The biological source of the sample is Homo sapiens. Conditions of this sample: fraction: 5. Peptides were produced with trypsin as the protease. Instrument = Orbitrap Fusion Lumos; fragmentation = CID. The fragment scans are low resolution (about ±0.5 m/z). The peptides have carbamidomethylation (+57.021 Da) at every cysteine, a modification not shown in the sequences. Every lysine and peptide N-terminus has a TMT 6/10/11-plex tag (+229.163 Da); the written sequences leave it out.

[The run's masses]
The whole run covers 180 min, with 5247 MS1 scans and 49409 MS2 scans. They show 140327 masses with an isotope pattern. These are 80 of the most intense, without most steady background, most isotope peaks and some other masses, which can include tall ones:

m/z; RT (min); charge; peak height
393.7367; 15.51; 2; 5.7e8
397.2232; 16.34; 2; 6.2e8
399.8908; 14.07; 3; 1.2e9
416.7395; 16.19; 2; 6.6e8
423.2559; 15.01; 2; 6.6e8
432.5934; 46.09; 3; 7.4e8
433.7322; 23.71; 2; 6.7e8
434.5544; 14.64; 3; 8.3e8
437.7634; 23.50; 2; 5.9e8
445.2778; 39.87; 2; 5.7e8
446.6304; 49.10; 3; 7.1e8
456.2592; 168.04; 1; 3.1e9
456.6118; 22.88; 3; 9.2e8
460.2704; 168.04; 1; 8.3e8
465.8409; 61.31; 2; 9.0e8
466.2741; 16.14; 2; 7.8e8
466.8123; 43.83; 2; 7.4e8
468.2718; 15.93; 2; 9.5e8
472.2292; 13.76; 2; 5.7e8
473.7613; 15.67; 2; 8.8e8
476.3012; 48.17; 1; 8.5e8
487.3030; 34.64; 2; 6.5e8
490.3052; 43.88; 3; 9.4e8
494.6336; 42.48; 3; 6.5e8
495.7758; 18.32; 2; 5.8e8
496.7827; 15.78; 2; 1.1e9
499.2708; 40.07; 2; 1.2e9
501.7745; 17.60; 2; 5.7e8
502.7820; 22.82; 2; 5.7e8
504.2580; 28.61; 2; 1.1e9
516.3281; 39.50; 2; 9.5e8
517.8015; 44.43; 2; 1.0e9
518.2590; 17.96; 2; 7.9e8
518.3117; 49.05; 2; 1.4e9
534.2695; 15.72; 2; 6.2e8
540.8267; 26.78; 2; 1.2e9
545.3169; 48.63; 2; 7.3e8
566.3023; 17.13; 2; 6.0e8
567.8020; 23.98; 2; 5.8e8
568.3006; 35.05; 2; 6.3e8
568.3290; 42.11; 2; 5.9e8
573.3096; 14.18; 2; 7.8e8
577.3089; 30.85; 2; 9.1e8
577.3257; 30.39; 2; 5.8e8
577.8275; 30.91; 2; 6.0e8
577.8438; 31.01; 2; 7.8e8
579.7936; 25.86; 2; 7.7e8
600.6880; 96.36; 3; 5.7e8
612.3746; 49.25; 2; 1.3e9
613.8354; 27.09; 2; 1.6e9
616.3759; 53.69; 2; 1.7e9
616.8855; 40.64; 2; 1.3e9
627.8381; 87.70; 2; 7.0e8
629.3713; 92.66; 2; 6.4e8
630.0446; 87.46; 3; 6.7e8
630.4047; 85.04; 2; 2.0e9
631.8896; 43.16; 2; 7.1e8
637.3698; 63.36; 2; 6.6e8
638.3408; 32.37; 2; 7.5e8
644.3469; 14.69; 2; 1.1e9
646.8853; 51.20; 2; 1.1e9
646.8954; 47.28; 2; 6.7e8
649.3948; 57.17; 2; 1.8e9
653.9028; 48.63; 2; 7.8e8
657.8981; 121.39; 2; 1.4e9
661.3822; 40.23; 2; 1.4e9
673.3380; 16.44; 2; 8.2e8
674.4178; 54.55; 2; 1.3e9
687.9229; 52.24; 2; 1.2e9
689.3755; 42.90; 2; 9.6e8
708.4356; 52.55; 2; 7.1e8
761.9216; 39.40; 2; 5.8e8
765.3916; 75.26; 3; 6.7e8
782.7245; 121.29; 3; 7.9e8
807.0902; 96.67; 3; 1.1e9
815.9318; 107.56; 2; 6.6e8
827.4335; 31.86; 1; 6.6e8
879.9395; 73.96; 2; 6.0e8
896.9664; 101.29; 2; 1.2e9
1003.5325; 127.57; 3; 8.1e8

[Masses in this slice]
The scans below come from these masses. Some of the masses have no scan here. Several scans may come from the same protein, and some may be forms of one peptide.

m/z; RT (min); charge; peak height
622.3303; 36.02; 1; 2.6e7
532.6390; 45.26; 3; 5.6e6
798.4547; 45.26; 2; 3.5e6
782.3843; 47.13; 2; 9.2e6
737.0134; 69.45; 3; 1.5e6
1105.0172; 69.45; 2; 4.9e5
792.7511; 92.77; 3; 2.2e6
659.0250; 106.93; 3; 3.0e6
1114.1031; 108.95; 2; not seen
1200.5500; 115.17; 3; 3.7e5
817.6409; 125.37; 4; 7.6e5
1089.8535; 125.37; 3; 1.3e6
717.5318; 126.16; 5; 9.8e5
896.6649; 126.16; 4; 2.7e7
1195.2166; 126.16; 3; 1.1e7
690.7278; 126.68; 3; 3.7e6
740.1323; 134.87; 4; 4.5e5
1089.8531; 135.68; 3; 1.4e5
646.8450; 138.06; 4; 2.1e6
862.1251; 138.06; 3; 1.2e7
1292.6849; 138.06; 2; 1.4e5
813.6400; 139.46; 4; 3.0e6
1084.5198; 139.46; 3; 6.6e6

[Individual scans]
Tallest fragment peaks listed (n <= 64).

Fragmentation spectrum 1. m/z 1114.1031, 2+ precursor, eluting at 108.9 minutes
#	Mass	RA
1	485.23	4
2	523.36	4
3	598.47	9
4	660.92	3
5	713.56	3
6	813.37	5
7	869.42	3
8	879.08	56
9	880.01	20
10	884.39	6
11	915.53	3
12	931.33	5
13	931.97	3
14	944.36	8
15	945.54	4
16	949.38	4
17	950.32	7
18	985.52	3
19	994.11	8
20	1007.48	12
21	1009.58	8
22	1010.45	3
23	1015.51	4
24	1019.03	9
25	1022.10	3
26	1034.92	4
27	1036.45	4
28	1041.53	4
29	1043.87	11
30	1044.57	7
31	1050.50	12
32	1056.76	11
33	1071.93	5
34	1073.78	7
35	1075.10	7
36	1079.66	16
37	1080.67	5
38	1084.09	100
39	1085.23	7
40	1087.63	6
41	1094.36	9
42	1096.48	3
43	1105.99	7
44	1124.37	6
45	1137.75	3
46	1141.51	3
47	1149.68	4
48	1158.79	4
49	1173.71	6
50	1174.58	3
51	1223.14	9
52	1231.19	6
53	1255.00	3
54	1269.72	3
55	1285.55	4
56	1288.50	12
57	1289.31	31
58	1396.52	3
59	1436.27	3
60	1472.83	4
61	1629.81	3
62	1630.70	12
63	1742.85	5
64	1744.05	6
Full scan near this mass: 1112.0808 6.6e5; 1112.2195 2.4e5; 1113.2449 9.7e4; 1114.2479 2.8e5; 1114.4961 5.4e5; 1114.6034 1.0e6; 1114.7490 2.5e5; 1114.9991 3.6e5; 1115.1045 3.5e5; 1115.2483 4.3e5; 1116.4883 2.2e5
Leading candidate: GVVIGTGENSEFGEVFK
Estimated probability: 0.90
From: Calcium-transporting ATPase type 2C member 1 (ATP2C1, P98194)
Assigned peaks: 523.36 is y2 | 1629.81 is y13 | 1742.85 is y14 | 485.23 is b3 | 598.47 is b4 | 813.37 is b7 | 1056.76 is b9

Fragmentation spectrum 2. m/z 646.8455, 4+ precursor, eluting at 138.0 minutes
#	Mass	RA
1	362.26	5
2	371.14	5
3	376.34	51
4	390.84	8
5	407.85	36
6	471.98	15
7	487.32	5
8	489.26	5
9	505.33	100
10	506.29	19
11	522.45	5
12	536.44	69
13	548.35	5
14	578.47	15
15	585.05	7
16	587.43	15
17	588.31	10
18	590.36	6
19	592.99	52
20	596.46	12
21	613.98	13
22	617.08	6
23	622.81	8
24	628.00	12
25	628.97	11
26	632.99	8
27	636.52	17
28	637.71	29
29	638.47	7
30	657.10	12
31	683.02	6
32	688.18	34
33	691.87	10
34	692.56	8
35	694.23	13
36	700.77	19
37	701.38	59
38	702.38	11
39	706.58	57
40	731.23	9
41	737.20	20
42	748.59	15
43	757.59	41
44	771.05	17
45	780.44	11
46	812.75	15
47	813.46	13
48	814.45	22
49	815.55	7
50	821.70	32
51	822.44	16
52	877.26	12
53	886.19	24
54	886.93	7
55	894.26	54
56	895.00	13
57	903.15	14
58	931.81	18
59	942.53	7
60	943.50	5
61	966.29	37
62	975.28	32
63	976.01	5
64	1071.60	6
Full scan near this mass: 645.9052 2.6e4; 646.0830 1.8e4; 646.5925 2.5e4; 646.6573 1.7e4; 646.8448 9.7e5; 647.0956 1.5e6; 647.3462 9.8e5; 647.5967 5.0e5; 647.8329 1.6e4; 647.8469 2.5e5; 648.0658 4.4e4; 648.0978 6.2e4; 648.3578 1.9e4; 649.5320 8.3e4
Leading candidate: EAASILQELQVETYGSMEK
Estimated probability: 0.99
From: 26S proteasome non-ATPase regulatory subunit 12 (PSMD12, O00232)
Assigned peaks: 376.34 is y1 | 505.33 is y2 | 636.52 is y3 | 362.26 is y4^2 | 780.44 is y5 | 390.84 is y5^2 | 587.43 is y8^2 | 700.77 is y10^2 | 757.59 is y11^2 | 886.19 is y13^2 | 814.45 is b6 | 1071.60 is b8 | 592.99 is b9^2 | 657.10 is b10^2 | 706.58 is b11^2 | 771.05 is b12^2 | 821.70 is b13^2 | 903.15 is b14^2 | 931.81 is b15^2 | 975.28 is b16^2 | 487.32 is y2-H2O | 628.00 is y9-H2O^2 | 894.26 is b14-H2O^2 | 966.29 is b16-H2O^2 | 506.29 is y2 iso1 | 815.55 is b6 iso1

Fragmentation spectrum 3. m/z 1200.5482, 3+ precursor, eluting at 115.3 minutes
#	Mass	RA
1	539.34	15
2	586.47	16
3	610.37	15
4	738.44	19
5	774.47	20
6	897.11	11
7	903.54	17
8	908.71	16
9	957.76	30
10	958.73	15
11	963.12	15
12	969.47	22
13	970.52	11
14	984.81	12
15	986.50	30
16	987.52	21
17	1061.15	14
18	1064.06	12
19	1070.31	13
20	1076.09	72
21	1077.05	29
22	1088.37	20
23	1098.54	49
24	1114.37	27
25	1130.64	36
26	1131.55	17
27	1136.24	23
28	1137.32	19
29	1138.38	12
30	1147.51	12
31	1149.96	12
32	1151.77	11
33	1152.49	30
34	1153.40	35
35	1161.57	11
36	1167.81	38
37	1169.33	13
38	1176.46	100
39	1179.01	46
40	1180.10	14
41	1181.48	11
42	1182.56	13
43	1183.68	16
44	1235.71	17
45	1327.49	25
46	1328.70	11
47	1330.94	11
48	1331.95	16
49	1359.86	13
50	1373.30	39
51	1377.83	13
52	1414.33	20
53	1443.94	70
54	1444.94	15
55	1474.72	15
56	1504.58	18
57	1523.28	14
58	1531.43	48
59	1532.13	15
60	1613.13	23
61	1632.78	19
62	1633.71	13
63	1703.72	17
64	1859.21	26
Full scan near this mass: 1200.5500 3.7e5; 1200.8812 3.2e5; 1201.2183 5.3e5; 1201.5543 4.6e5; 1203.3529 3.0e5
Leading candidate: EGTSAVENLNEMQCM[+15.9949]WFQTECAQAYK
Estimated probability: 0.95
From: N-alpha-acetyltransferase 15, NatA auxiliary subunit (NAA15, Q9BXJ9)
Assigned peaks: 539.34 is y2 | 610.37 is y3 | 738.44 is y4 | 969.47 is y6 | 1098.54 is y7 | 1327.49 is y9 | 1474.72 is y10 | 984.81 is y13^2 | 1114.37 is y15^2 | 1235.71 is y17^2 | 774.47 is b6 | 903.54 is b7 | 1130.64 is b9 | 1504.58 is b12 | 1632.78 is b13 | 897.11 is b14^2 | 1531.43 is b24^2 | 1181.48 is y8-H2O | 1182.56 is y8-NH3 | 1131.55 is b9 iso1 | 1633.71 is b13 iso1

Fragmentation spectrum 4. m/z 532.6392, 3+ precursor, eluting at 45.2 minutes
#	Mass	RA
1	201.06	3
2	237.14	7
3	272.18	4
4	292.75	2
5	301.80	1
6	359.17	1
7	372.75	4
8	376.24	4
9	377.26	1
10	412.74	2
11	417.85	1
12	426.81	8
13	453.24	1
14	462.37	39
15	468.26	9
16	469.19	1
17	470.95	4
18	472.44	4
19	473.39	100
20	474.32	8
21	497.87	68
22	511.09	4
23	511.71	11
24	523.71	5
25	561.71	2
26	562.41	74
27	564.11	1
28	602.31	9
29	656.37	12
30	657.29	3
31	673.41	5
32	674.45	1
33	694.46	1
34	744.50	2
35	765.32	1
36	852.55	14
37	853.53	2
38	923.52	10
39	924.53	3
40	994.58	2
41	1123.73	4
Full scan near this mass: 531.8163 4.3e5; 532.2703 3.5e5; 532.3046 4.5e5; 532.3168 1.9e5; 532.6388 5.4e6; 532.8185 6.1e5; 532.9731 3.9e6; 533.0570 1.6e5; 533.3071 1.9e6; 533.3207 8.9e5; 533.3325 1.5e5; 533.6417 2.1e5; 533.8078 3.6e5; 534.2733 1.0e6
Leading candidate: EPAEPVAAEPK
Estimated probability: 0.99
From: PDZ and LIM domain protein 4 (PDLIM4, P50479)
Assigned peaks: 376.24 is y1 | 473.39 is y2 | 237.14 is y2^2 | 602.31 is y3 | 673.41 is y4 | 744.50 is y5 | 372.75 is y5^2 | 470.95 is y7^2 | 656.37 is b4 | 852.55 is b6 | 426.81 is b6^2 | 923.52 is b7 | 462.37 is b7^2 | 994.58 is b8 | 497.87 is b8^2 | 562.41 is b9^2 | 474.32 is y2 iso1 | 657.29 is b4 iso1 | 674.45 is y4 iso1 | 853.53 is b6 iso1 | 924.53 is b7 iso1

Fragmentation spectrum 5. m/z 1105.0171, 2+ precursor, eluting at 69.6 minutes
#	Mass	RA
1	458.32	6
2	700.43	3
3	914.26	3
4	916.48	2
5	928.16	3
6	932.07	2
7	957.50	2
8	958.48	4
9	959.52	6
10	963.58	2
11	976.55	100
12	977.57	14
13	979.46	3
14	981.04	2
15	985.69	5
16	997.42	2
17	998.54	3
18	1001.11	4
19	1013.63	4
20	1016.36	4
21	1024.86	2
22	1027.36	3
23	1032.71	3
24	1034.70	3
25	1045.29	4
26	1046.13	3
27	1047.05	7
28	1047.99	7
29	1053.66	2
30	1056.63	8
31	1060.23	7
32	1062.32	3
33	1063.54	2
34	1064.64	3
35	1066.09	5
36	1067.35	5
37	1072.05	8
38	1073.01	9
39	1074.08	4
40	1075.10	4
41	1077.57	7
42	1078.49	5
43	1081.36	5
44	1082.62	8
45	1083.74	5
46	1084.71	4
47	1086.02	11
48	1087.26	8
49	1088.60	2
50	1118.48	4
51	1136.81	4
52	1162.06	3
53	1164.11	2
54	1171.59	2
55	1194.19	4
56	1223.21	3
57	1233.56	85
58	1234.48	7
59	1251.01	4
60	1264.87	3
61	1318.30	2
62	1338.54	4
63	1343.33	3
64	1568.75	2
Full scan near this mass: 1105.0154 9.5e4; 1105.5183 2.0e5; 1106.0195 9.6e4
Leading candidate: IDLEEECDPPSYTAGQR
Estimated probability: 0.90
From: Transcription factor IIIB 90 kDa subunit (BRF1, Q92994)
Assigned peaks: 976.55 is y9 | 458.32 is b2 | 700.43 is b4 | 1118.48 is b7 | 1233.56 is b8 | 959.52 is y9-NH3 | 977.57 is y9 iso1

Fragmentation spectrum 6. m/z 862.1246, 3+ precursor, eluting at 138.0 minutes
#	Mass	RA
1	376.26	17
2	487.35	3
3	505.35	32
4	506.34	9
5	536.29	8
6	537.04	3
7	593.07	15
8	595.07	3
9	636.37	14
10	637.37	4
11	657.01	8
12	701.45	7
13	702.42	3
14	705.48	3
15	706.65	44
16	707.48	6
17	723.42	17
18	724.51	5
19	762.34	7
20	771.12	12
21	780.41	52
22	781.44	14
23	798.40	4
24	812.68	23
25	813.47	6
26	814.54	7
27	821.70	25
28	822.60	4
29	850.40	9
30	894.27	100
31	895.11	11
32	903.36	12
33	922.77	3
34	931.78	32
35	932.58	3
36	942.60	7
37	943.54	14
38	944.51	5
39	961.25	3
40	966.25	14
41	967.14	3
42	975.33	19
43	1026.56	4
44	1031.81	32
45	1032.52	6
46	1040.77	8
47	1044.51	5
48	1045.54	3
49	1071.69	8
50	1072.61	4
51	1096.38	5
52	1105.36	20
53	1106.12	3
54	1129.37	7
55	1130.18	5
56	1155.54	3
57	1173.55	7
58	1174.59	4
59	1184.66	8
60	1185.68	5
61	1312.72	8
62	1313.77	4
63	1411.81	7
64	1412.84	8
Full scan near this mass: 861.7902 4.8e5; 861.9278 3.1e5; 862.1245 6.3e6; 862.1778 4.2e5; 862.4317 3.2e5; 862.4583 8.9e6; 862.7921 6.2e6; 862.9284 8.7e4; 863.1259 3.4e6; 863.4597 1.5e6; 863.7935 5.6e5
Same neutral mass as scan 2, at another charge and at about the same time. The peaks in common include scan 2's b13^2, b14^2, b15^2, b16^2, y1, y2, y3 and y5.
Leading candidate: EAASILQELQVETYGSMEK
Estimated probability: 0.99
From: 26S proteasome non-ATPase regulatory subunit 12 (PSMD12, O00232)
Assigned peaks: 376.26 is y1 | 505.35 is y2 | 636.37 is y3 | 723.42 is y4 | 780.41 is y5 | 943.54 is y6 | 1044.51 is y7 | 1173.55 is y8 | 701.45 is b5 | 814.54 is b6 | 1071.69 is b8 | 1184.66 is b9 | 593.07 is b9^2 | 1312.72 is b10 | 657.01 is b10^2 | 1411.81 is b11 | 706.65 is b11^2 | 771.12 is b12^2 | 821.70 is b13^2 | 903.36 is b14^2 | 931.78 is b15^2 | 975.33 is b16^2 | 1040.77 is b17^2 | 1105.36 is b18^2 | 487.35 is y2-H2O | 705.48 is y4-H2O | 1026.56 is y7-H2O | 1155.54 is y8-H2O | 812.68 is b13-H2O^2 | 894.27 is b14-H2O^2 | 966.25 is b16-H2O^2 | 1031.81 is b17-H2O^2 | 506.34 is y2 iso1 | 637.37 is y3 iso1 | 702.42 is b5 iso1 | 724.51 is y4 iso1 | 781.44 is y5 iso1 | 944.51 is y6 iso1 | 1045.54 is y7 iso1 | 1072.61 is b8 iso1 | 1174.59 is y8 iso1 | 1185.68 is b9 iso1 | 1313.77 is b10 iso1 | 1412.84 is b11 iso1

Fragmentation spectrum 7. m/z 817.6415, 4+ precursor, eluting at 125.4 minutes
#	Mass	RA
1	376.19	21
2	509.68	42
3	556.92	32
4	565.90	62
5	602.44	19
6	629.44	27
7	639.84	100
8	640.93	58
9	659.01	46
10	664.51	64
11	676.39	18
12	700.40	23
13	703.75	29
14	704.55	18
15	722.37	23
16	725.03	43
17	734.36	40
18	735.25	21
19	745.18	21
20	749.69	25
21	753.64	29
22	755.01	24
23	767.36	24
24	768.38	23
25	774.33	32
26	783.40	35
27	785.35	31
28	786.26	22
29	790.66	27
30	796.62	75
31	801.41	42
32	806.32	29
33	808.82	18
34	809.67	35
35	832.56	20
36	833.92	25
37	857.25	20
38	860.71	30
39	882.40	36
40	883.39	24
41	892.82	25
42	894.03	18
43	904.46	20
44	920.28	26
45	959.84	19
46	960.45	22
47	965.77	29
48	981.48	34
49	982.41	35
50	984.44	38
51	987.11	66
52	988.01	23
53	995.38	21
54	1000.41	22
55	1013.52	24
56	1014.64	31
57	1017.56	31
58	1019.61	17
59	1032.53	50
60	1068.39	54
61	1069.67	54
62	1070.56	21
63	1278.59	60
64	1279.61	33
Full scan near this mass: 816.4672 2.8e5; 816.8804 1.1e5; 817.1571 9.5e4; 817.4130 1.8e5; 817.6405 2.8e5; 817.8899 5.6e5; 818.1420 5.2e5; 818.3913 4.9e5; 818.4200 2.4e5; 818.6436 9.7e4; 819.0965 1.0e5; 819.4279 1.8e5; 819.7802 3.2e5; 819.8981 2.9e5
Leading candidate: EAQAAMEGLNGQDLM[+15.9949]GQPISVDWCFVR
Estimated probability: 0.98
From: RNA-binding protein 8A (RBM8A, Q9Y5S9)
Assigned peaks: 767.36 is y5 | 882.40 is y6 | 981.48 is y7 | 1068.39 is y8 | 1278.59 is y10 | 639.84 is y10^2 | 806.32 is y13^2 | 920.28 is y15^2 | 984.44 is y16^2 | 1069.67 is y18^2 | 629.44 is b4 | 700.40 is b5 | 960.45 is b7 | 1017.56 is b8 | 995.38 is b17^2 | 1000.41 is b8-NH3 | 883.39 is y6 iso1 | 1279.61 is y10 iso1

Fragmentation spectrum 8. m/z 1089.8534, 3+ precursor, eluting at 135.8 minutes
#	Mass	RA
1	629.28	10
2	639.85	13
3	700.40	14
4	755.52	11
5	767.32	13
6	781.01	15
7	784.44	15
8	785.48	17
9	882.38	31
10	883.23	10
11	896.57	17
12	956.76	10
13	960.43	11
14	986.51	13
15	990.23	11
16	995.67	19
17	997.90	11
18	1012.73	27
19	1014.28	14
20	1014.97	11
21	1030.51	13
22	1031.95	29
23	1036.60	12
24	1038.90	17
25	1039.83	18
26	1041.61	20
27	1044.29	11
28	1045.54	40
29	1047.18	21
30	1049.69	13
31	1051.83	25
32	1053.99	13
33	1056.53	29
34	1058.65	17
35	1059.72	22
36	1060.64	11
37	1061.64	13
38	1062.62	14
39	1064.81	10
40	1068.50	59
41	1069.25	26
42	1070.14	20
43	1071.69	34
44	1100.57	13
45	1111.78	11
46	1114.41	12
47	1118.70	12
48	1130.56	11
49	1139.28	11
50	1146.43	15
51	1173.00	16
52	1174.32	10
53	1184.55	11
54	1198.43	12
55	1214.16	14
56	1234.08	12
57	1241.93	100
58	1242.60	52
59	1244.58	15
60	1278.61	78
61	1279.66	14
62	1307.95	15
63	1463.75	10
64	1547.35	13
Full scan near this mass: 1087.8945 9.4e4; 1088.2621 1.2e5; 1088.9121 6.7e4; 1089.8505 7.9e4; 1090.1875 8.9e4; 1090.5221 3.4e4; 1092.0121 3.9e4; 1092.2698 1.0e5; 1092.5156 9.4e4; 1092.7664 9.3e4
Same neutral mass as scan 7, at another charge, but 10 min later. The peaks in common include scan 7's b4, b5, b7, b17^2, y5, y6, y8 and y10.
Leading candidate: EAQAAMEGLNGQDLM[+15.9949]GQPISVDWCFVR
Estimated probability: 0.80
Other candidates: EAQAAM[+15.9949]EGLNGQDLMGQPISVDWCFVR 0.05
Same sequence; the site is what is uncertain.
From: RNA-binding protein 8A (RBM8A, Q9Y5S9)
Assigned peaks, taking the likeliest candidate: 767.32 is y5 | 882.38 is y6 | 1068.50 is y8 | 1278.61 is y10 | 1463.75 is y12 | 1012.73 is y17^2 | 629.28 is b4 | 700.40 is b5 | 960.43 is b7 | 1130.56 is b9 | 1244.58 is b10 | 995.67 is b17^2 | 1044.29 is b18^2 | 1100.57 is b19^2 | 1547.35 is b26^2 | 1241.93 is b22-H2O^2 | 883.23 is y6 iso1 | 1279.66 is y10 iso1

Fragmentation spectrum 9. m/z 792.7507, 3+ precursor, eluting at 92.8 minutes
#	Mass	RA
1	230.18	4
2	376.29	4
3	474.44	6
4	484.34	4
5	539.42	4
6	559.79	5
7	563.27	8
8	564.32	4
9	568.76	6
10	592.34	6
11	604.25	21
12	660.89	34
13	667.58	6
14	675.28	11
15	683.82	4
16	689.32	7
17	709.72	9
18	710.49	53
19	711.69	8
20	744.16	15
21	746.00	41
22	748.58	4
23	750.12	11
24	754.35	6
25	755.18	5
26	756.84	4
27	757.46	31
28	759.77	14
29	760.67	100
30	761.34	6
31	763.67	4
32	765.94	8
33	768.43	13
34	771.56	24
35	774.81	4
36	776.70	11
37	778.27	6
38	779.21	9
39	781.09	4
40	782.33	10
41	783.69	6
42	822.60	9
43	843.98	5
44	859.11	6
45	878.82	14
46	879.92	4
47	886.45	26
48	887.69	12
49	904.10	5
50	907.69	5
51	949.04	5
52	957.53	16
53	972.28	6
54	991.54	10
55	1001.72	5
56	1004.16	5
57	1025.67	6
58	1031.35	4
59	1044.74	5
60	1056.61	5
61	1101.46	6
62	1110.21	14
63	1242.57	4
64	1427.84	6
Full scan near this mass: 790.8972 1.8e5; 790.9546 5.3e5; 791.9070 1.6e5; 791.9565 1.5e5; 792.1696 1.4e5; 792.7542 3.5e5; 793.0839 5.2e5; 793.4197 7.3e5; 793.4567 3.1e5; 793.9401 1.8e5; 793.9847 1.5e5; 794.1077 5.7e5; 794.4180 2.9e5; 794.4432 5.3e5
Leading candidate: STGSMSVVSAALVAEPVQNGSR
Estimated probability: 0.90
From: Isoform 2 of Ras GTPase-activating protein nGAP (RASAL2, Q9UJF2-2) (or a close relative)
Assigned peaks: 757.46 is y7 | 886.45 is y8 | 957.53 is y9 | 1056.61 is y10 | 604.25 is b11^2 | 660.89 is b12^2 | 710.49 is b13^2 | 746.00 is b14^2 | 859.11 is b16^2 | 675.28 is b5-H2O

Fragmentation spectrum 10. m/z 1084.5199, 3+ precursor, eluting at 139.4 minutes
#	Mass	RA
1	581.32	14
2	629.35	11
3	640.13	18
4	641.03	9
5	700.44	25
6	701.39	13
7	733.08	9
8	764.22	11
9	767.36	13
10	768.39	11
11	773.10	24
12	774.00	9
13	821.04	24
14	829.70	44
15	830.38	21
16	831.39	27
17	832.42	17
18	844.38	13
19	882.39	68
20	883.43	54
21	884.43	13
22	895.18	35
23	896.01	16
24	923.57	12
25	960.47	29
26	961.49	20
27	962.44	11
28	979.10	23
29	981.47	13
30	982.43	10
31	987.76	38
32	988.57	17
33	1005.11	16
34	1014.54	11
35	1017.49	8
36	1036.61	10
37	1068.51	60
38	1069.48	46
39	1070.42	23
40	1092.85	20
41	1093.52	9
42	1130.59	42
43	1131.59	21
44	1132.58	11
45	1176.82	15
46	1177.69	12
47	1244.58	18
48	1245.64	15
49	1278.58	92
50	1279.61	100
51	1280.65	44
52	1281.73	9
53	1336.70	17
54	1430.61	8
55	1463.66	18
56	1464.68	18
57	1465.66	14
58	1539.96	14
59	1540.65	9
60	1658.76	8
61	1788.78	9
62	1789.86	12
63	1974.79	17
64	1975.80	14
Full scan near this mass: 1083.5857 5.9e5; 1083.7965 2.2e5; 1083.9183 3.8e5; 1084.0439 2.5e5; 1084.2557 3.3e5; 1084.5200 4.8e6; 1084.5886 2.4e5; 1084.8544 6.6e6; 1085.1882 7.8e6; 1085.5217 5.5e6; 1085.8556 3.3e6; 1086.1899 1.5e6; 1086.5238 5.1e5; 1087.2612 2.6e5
Relative to scan 7, this peptide measures about 16.00 Da lighter. Shared peaks include scan 7's b5, b7, b8, y5, y6, y7, y8 and y10. Moved by the same mass, divided by the ion's charge: scan 7's b17^2 to 987.76.
Leading candidate: EAQAAMEGLNGQDLMGQPISVDWCFVR
Estimated probability: 0.99
From: RNA-binding protein 8A (RBM8A, Q9Y5S9)
Assigned peaks: 581.32 is y4 | 767.36 is y5 | 882.39 is y6 | 981.47 is y7 | 1068.51 is y8 | 1278.58 is y10 | 1463.66 is y12 | 629.35 is b4 | 700.44 is b5 | 831.39 is b6 | 960.47 is b7 | 1017.49 is b8 | 1130.59 is b9 | 1244.58 is b10 | 773.10 is b13^2 | 829.70 is b14^2 | 1788.78 is b15 | 895.18 is b15^2 | 923.57 is b16^2 | 987.76 is b17^2 | 1092.85 is b19^2 | 1176.82 is b21-H2O^2 | 701.39 is b5 iso1 | 832.42 is b6 iso1 | 961.49 is b7 iso1 | 982.43 is y7 iso1 | 1069.48 is y8 iso1 | 1131.59 is b9 iso1 | 1245.64 is b10 iso1 | 1464.68 is y12 iso1 | 1789.86 is b15 iso1

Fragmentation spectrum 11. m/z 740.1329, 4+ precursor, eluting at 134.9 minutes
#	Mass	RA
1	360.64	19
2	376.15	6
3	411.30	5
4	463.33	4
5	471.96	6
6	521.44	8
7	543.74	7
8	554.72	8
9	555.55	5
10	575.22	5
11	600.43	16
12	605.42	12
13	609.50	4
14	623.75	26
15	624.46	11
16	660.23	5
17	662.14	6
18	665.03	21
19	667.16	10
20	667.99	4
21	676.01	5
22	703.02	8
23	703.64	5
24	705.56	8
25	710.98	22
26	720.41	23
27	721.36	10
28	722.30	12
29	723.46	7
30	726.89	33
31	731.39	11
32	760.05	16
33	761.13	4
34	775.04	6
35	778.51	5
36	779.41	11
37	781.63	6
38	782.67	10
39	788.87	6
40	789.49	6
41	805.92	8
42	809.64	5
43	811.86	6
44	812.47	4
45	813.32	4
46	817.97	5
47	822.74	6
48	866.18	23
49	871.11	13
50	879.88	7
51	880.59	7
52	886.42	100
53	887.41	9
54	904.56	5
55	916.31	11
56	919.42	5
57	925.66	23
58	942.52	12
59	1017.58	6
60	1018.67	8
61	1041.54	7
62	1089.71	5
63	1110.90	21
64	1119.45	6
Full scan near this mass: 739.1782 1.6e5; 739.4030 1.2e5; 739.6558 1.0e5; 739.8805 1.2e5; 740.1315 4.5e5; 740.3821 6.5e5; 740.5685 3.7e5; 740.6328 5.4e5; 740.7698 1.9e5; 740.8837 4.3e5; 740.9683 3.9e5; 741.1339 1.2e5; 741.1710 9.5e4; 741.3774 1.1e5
Leading candidate: LFEAVDLSIDESSLTGETTPCSK
Estimated probability: 0.99
From: Calcium-transporting ATPase type 2C member 1 (ATP2C1, P98194)
Assigned peaks: 376.15 is y1 | 463.33 is y2 | 720.41 is y4 | 360.64 is y4^2 | 554.72 is y8^2 | 705.56 is y11^2 | 871.11 is y14^2 | 789.49 is b5 | 1017.58 is b7 | 731.39 is b11^2 | 775.04 is b12^2 | 925.66 is b15^2 | 886.42 is b6-H2O | 866.18 is b14-H2O^2 | 605.42 is y9^2 or y3-H2O | 721.36 is y4 iso1 | 887.41 is b6-H2O iso1

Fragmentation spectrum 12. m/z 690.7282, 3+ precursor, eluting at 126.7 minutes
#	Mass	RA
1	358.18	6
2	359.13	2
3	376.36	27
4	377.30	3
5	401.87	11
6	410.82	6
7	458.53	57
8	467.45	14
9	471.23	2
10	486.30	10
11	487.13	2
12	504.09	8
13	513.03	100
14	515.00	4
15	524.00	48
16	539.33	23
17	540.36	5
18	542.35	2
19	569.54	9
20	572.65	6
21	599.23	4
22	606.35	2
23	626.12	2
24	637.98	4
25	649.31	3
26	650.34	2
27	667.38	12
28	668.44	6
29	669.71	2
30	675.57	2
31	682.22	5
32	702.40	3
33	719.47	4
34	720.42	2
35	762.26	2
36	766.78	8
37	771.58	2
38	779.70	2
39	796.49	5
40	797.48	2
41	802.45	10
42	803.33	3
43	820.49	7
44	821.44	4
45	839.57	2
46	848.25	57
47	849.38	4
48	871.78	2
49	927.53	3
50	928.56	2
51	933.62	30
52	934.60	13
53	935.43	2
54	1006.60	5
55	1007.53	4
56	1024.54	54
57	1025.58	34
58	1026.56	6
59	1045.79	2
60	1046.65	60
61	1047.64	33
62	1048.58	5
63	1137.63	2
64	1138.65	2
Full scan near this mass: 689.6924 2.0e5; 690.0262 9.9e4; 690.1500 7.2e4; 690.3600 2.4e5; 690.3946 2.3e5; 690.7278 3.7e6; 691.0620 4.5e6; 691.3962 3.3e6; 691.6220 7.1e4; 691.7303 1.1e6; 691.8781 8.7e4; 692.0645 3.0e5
Leading candidate: FQTITILPMEQYK
Estimated probability: 0.99
From: Isoform 2 of Ras GTPase-activating protein nGAP (RASAL2, Q9UJF2-2) (or a close relative)
Assigned peaks: 376.36 is y1 | 539.33 is y2 | 667.38 is y3 | 796.49 is y4 | 927.53 is y5 | 1024.54 is y6 | 513.03 is y6^2 | 1137.63 is y7 | 569.54 is y7^2 | 606.35 is b3 | 719.47 is b4 | 820.49 is b5 | 933.62 is b6 | 467.45 is b6^2 | 1046.65 is b7 | 524.00 is b7^2 | 637.98 is b9^2 | 766.78 is b11^2 | 848.25 is b12^2 | 802.45 is b5-H2O | 458.53 is b6-H2O^2 | 540.36 is y2 iso1 | 668.44 is y3 iso1 | 797.48 is y4 iso1 | 803.33 is b5-H2O iso1 | 821.44 is b5 iso1 | 928.56 is y5 iso1 | 934.60 is b6 iso1 | 1025.58 is y6 iso1 | 1047.64 is b7 iso1

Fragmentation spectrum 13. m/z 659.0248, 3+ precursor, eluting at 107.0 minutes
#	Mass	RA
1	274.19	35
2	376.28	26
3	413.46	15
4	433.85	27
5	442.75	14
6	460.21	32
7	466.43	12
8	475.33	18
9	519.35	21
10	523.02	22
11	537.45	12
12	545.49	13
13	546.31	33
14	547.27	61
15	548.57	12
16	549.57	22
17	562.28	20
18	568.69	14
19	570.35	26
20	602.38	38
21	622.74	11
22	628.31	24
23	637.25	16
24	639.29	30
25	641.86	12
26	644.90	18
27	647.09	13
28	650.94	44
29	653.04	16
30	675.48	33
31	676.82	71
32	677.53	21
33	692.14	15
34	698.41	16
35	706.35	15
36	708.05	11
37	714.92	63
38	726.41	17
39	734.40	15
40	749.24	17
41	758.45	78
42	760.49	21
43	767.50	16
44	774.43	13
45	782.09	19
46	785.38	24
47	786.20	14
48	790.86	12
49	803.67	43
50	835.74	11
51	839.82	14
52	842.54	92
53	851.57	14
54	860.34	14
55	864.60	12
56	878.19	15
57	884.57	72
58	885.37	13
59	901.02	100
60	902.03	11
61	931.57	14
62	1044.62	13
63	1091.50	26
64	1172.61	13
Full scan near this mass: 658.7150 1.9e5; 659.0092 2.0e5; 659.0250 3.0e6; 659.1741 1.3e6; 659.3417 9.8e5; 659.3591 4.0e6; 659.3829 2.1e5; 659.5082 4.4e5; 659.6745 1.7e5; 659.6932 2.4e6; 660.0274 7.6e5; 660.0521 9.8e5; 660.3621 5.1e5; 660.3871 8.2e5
Leading candidate: ILLESVCQQQSWVR
Estimated probability: 0.99
From: Isoform 2 of Ras GTPase-activating protein nGAP (RASAL2, Q9UJF2-2)
Assigned peaks: 274.19 is y2 | 460.21 is y3 | 547.27 is y4 | 675.48 is y5 | 931.57 is y7 | 466.43 is y7^2 | 1091.50 is y8 | 546.31 is y8^2 | 639.29 is y10^2 | 760.49 is y12^2 | 698.41 is b4 | 884.57 is b6 | 1044.62 is b7 | 523.02 is b7^2 | 1172.61 is b8 | 650.94 is b9^2 | 714.92 is b10^2 | 758.45 is b11^2 | 851.57 is b12^2 | 901.02 is b13^2 | 767.50 is b5-H2O | 641.86 is b9-H2O^2 | 842.54 is b12-H2O^2 | 785.38 is y6-H2O or b5 | 653.04 is p-H2O^3 | 885.37 is b6 iso1

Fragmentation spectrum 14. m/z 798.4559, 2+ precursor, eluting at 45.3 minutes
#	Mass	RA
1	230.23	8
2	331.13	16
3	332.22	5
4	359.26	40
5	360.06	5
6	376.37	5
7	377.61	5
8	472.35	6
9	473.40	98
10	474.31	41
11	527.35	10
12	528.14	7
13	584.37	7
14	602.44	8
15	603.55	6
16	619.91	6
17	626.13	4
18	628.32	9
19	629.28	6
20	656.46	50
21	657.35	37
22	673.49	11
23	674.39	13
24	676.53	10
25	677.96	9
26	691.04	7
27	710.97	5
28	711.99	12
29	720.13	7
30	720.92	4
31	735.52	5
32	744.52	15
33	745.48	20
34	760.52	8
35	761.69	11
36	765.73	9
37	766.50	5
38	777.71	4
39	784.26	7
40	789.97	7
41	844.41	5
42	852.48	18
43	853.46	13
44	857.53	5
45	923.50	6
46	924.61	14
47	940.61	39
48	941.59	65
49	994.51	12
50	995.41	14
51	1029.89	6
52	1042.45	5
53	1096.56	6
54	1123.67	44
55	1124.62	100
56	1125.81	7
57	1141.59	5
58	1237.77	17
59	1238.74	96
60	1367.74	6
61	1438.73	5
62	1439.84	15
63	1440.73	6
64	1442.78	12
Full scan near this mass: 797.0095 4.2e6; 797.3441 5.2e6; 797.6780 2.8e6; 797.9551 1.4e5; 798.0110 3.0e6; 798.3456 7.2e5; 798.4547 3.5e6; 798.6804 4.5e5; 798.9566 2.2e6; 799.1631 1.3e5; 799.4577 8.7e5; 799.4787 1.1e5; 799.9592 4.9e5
Same neutral mass as scan 4, at another charge and at about the same time. Recurring here: that scan's b6, b7, b8, y1, y2, y3, y4 and y5.
Leading candidate: EPAEPVAAEPK
Estimated probability: 0.99
From: PDZ and LIM domain protein 4 (PDLIM4, P50479)
Assigned peaks: 376.37 is y1 | 473.40 is y2 | 602.44 is y3 | 673.49 is y4 | 744.52 is y5 | 940.61 is y7 | 1237.77 is y10 | 359.26 is b1 | 527.35 is b3 | 656.46 is b4 | 852.48 is b6 | 923.50 is b7 | 994.51 is b8 | 1123.67 is b9 | 584.37 is y3-H2O | 735.52 is b5-H2O | 628.32 is a4 | 360.06 is b1 iso1 | 474.31 is y2 iso1

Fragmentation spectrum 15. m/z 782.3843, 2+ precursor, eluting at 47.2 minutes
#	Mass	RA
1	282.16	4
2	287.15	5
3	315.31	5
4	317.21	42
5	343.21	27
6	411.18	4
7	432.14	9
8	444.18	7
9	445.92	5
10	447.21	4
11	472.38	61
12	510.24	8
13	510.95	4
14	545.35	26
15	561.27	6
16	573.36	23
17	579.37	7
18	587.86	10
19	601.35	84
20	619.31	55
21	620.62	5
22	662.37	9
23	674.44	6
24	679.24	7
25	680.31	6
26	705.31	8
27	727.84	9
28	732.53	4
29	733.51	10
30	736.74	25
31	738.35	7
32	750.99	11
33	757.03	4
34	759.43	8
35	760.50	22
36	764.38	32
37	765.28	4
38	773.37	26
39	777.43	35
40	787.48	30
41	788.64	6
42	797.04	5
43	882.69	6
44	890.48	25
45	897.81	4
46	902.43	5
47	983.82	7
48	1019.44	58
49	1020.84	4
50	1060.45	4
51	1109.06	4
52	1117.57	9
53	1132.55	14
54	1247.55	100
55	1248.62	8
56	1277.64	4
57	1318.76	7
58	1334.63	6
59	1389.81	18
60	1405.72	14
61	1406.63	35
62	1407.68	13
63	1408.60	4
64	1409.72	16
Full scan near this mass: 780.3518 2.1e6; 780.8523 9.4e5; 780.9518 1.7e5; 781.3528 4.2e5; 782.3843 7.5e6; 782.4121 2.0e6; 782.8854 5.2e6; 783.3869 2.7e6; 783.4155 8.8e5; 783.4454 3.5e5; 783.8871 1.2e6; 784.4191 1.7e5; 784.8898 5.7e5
Leading candidate: GCGGTDIELDAAR
Estimated probability: 0.99
From: Transcription factor IIIB 90 kDa subunit (BRF1, Q92994)
Assigned peaks: 317.21 is y3 | 432.14 is y4 | 545.35 is y5 | 674.44 is y6 | 787.48 is y7 | 902.43 is y8 | 1060.45 is y10 | 1117.57 is y11 | 1277.64 is y12 | 287.15 is b1 | 447.21 is b2 | 561.27 is b4 | 662.37 is b5 | 777.43 is b6 | 890.48 is b7 | 1019.44 is b8 | 1132.55 is b9 | 1247.55 is b10 | 1318.76 is b11 | 1389.81 is b12 | 759.43 is b6-H2O | 773.37 is p-H2O^2 | 788.64 is y7 iso1 | 1248.62 is b10 iso1

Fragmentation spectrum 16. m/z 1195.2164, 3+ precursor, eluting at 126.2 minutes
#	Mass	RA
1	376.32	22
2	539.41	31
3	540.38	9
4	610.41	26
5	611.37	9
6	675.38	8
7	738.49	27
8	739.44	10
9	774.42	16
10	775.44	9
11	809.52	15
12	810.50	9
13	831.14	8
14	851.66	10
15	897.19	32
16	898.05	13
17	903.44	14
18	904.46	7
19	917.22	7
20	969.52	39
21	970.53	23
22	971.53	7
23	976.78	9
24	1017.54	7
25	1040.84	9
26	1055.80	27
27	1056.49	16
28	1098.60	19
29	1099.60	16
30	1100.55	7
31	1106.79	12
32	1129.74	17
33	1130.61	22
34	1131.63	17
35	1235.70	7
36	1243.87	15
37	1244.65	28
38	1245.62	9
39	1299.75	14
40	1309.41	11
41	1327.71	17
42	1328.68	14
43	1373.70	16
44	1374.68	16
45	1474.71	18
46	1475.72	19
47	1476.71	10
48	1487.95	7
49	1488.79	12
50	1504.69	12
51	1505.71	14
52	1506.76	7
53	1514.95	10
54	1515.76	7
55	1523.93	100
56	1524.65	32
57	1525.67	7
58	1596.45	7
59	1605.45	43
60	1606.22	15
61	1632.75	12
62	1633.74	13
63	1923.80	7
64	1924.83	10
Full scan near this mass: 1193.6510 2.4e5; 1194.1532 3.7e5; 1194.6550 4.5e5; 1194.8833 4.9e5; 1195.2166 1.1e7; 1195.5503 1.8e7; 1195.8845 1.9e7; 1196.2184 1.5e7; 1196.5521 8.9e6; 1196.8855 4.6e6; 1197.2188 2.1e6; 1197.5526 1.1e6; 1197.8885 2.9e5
Against scan 3, the neutral mass is about 16.00 Da lighter. The peaks in common include that scan's b14^2, y2, y3, y4, y6, y7, y9 and y10. Moved by the same mass, divided by the ion's charge: scan 3's y13^2 to 976.78.
Leading candidate: EGTSAVENLNEMQCMWFQTECAQAYK
Estimated probability: 0.99
From: N-alpha-acetyltransferase 15, NatA auxiliary subunit (NAA15, Q9BXJ9)
Assigned peaks: 376.32 is y1 | 539.41 is y2 | 610.41 is y3 | 738.49 is y4 | 809.52 is y5 | 969.52 is y6 | 1098.60 is y7 | 1327.71 is y9 | 1474.71 is y10 | 831.14 is y11^2 | 976.78 is y13^2 | 1040.84 is y14^2 | 675.38 is b5 | 774.42 is b6 | 903.44 is b7 | 1017.54 is b8 | 1130.61 is b9 | 1244.65 is b10 | 1373.70 is b11 | 1504.69 is b12 | 1632.75 is b13 | 897.19 is b14^2 | 1923.80 is b15 | 1055.80 is b16^2 | 1243.87 is b19^2 | 1487.95 is b23^2 | 540.38 is y2 iso1 | 611.37 is y3 iso1 | 739.44 is y4 iso1 | 775.44 is b6 iso1 | 810.50 is y5 iso1 | 904.46 is b7 iso1 | 970.53 is y6 iso1 | 1099.60 is y7 iso1 | 1131.63 is b9 iso1 | 1245.62 is b10 iso1 | 1328.68 is y9 iso1 | 1374.68 is b11 iso1 | 1475.72 is y10 iso1 | 1505.71 is b12 iso1 | 1633.74 is b13 iso1 | 1924.83 is b15 iso1

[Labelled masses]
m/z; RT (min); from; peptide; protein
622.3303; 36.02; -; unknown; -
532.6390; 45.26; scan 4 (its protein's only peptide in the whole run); EPAEPVAAEPK; PDLIM4 (rests on one peptide)
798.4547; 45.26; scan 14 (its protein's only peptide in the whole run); EPAEPVAAEPK; PDLIM4 (rests on one peptide)
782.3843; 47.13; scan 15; GCGGTDIELDAAR; BRF1
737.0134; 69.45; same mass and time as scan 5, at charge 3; IDLEEECDPPSYTAGQR; BRF1
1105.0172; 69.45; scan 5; IDLEEECDPPSYTAGQR; BRF1
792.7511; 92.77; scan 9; STGSMSVVSAALVAEPVQNGSR; RASAL2 (or a close relative)
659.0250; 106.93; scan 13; ILLESVCQQQSWVR; RASAL2
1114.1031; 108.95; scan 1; GVVIGTGENSEFGEVFK; ATP2C1
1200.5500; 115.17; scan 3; EGTSAVENLNEMQCM[+15.9949]WFQTECAQAYK; NAA15
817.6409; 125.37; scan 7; EAQAAMEGLNGQDLM[+15.9949]GQPISVDWCFVR; RBM8A
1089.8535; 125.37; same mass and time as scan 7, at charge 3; EAQAAMEGLNGQDLM[+15.9949]GQPISVDWCFVR; RBM8A
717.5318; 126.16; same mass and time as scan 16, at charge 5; EGTSAVENLNEMQCMWFQTECAQAYK; NAA15
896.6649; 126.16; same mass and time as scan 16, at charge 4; EGTSAVENLNEMQCMWFQTECAQAYK; NAA15
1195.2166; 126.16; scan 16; EGTSAVENLNEMQCMWFQTECAQAYK; NAA15
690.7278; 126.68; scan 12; FQTITILPMEQYK; RASAL2 (or a close relative)
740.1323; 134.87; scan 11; LFEAVDLSIDESSLTGETTPCSK; ATP2C1
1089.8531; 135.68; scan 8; EAQAAMEGLNGQDLM[+15.9949]GQPISVDWCFVR (site uncertain); RBM8A
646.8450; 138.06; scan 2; EAASILQELQVETYGSMEK; PSMD12
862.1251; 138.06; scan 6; EAASILQELQVETYGSMEK; PSMD12
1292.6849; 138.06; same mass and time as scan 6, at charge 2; EAASILQELQVETYGSMEK; PSMD12
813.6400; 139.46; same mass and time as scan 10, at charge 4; EAQAAMEGLNGQDLMGQPISVDWCFVR; RBM8A
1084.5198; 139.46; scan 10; EAQAAMEGLNGQDLMGQPISVDWCFVR; RBM8A

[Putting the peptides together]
- Scans 1 and 11: 2 peptides of Calcium-transporting ATPase type 2C member 1 (ATP2C1, P98194). These scans cover residues 175-197 and 230-246 of its 919 residues.
- Scans 5 and 15: 2 peptides of Transcription factor IIIB 90 kDa subunit (BRF1, Q92994). These scans cover residues 8-20 and 283-299 of its 677 residues.
- Scans 9, 12 and 13: 3 peptides of Isoform 2 of Ras GTPase-activating protein nGAP (RASAL2, Q9UJF2-2). These scans cover residues 52-65, 438-450 and 1037-1058 of its 1280 residues. 2 of the peptides could also come from a close relative.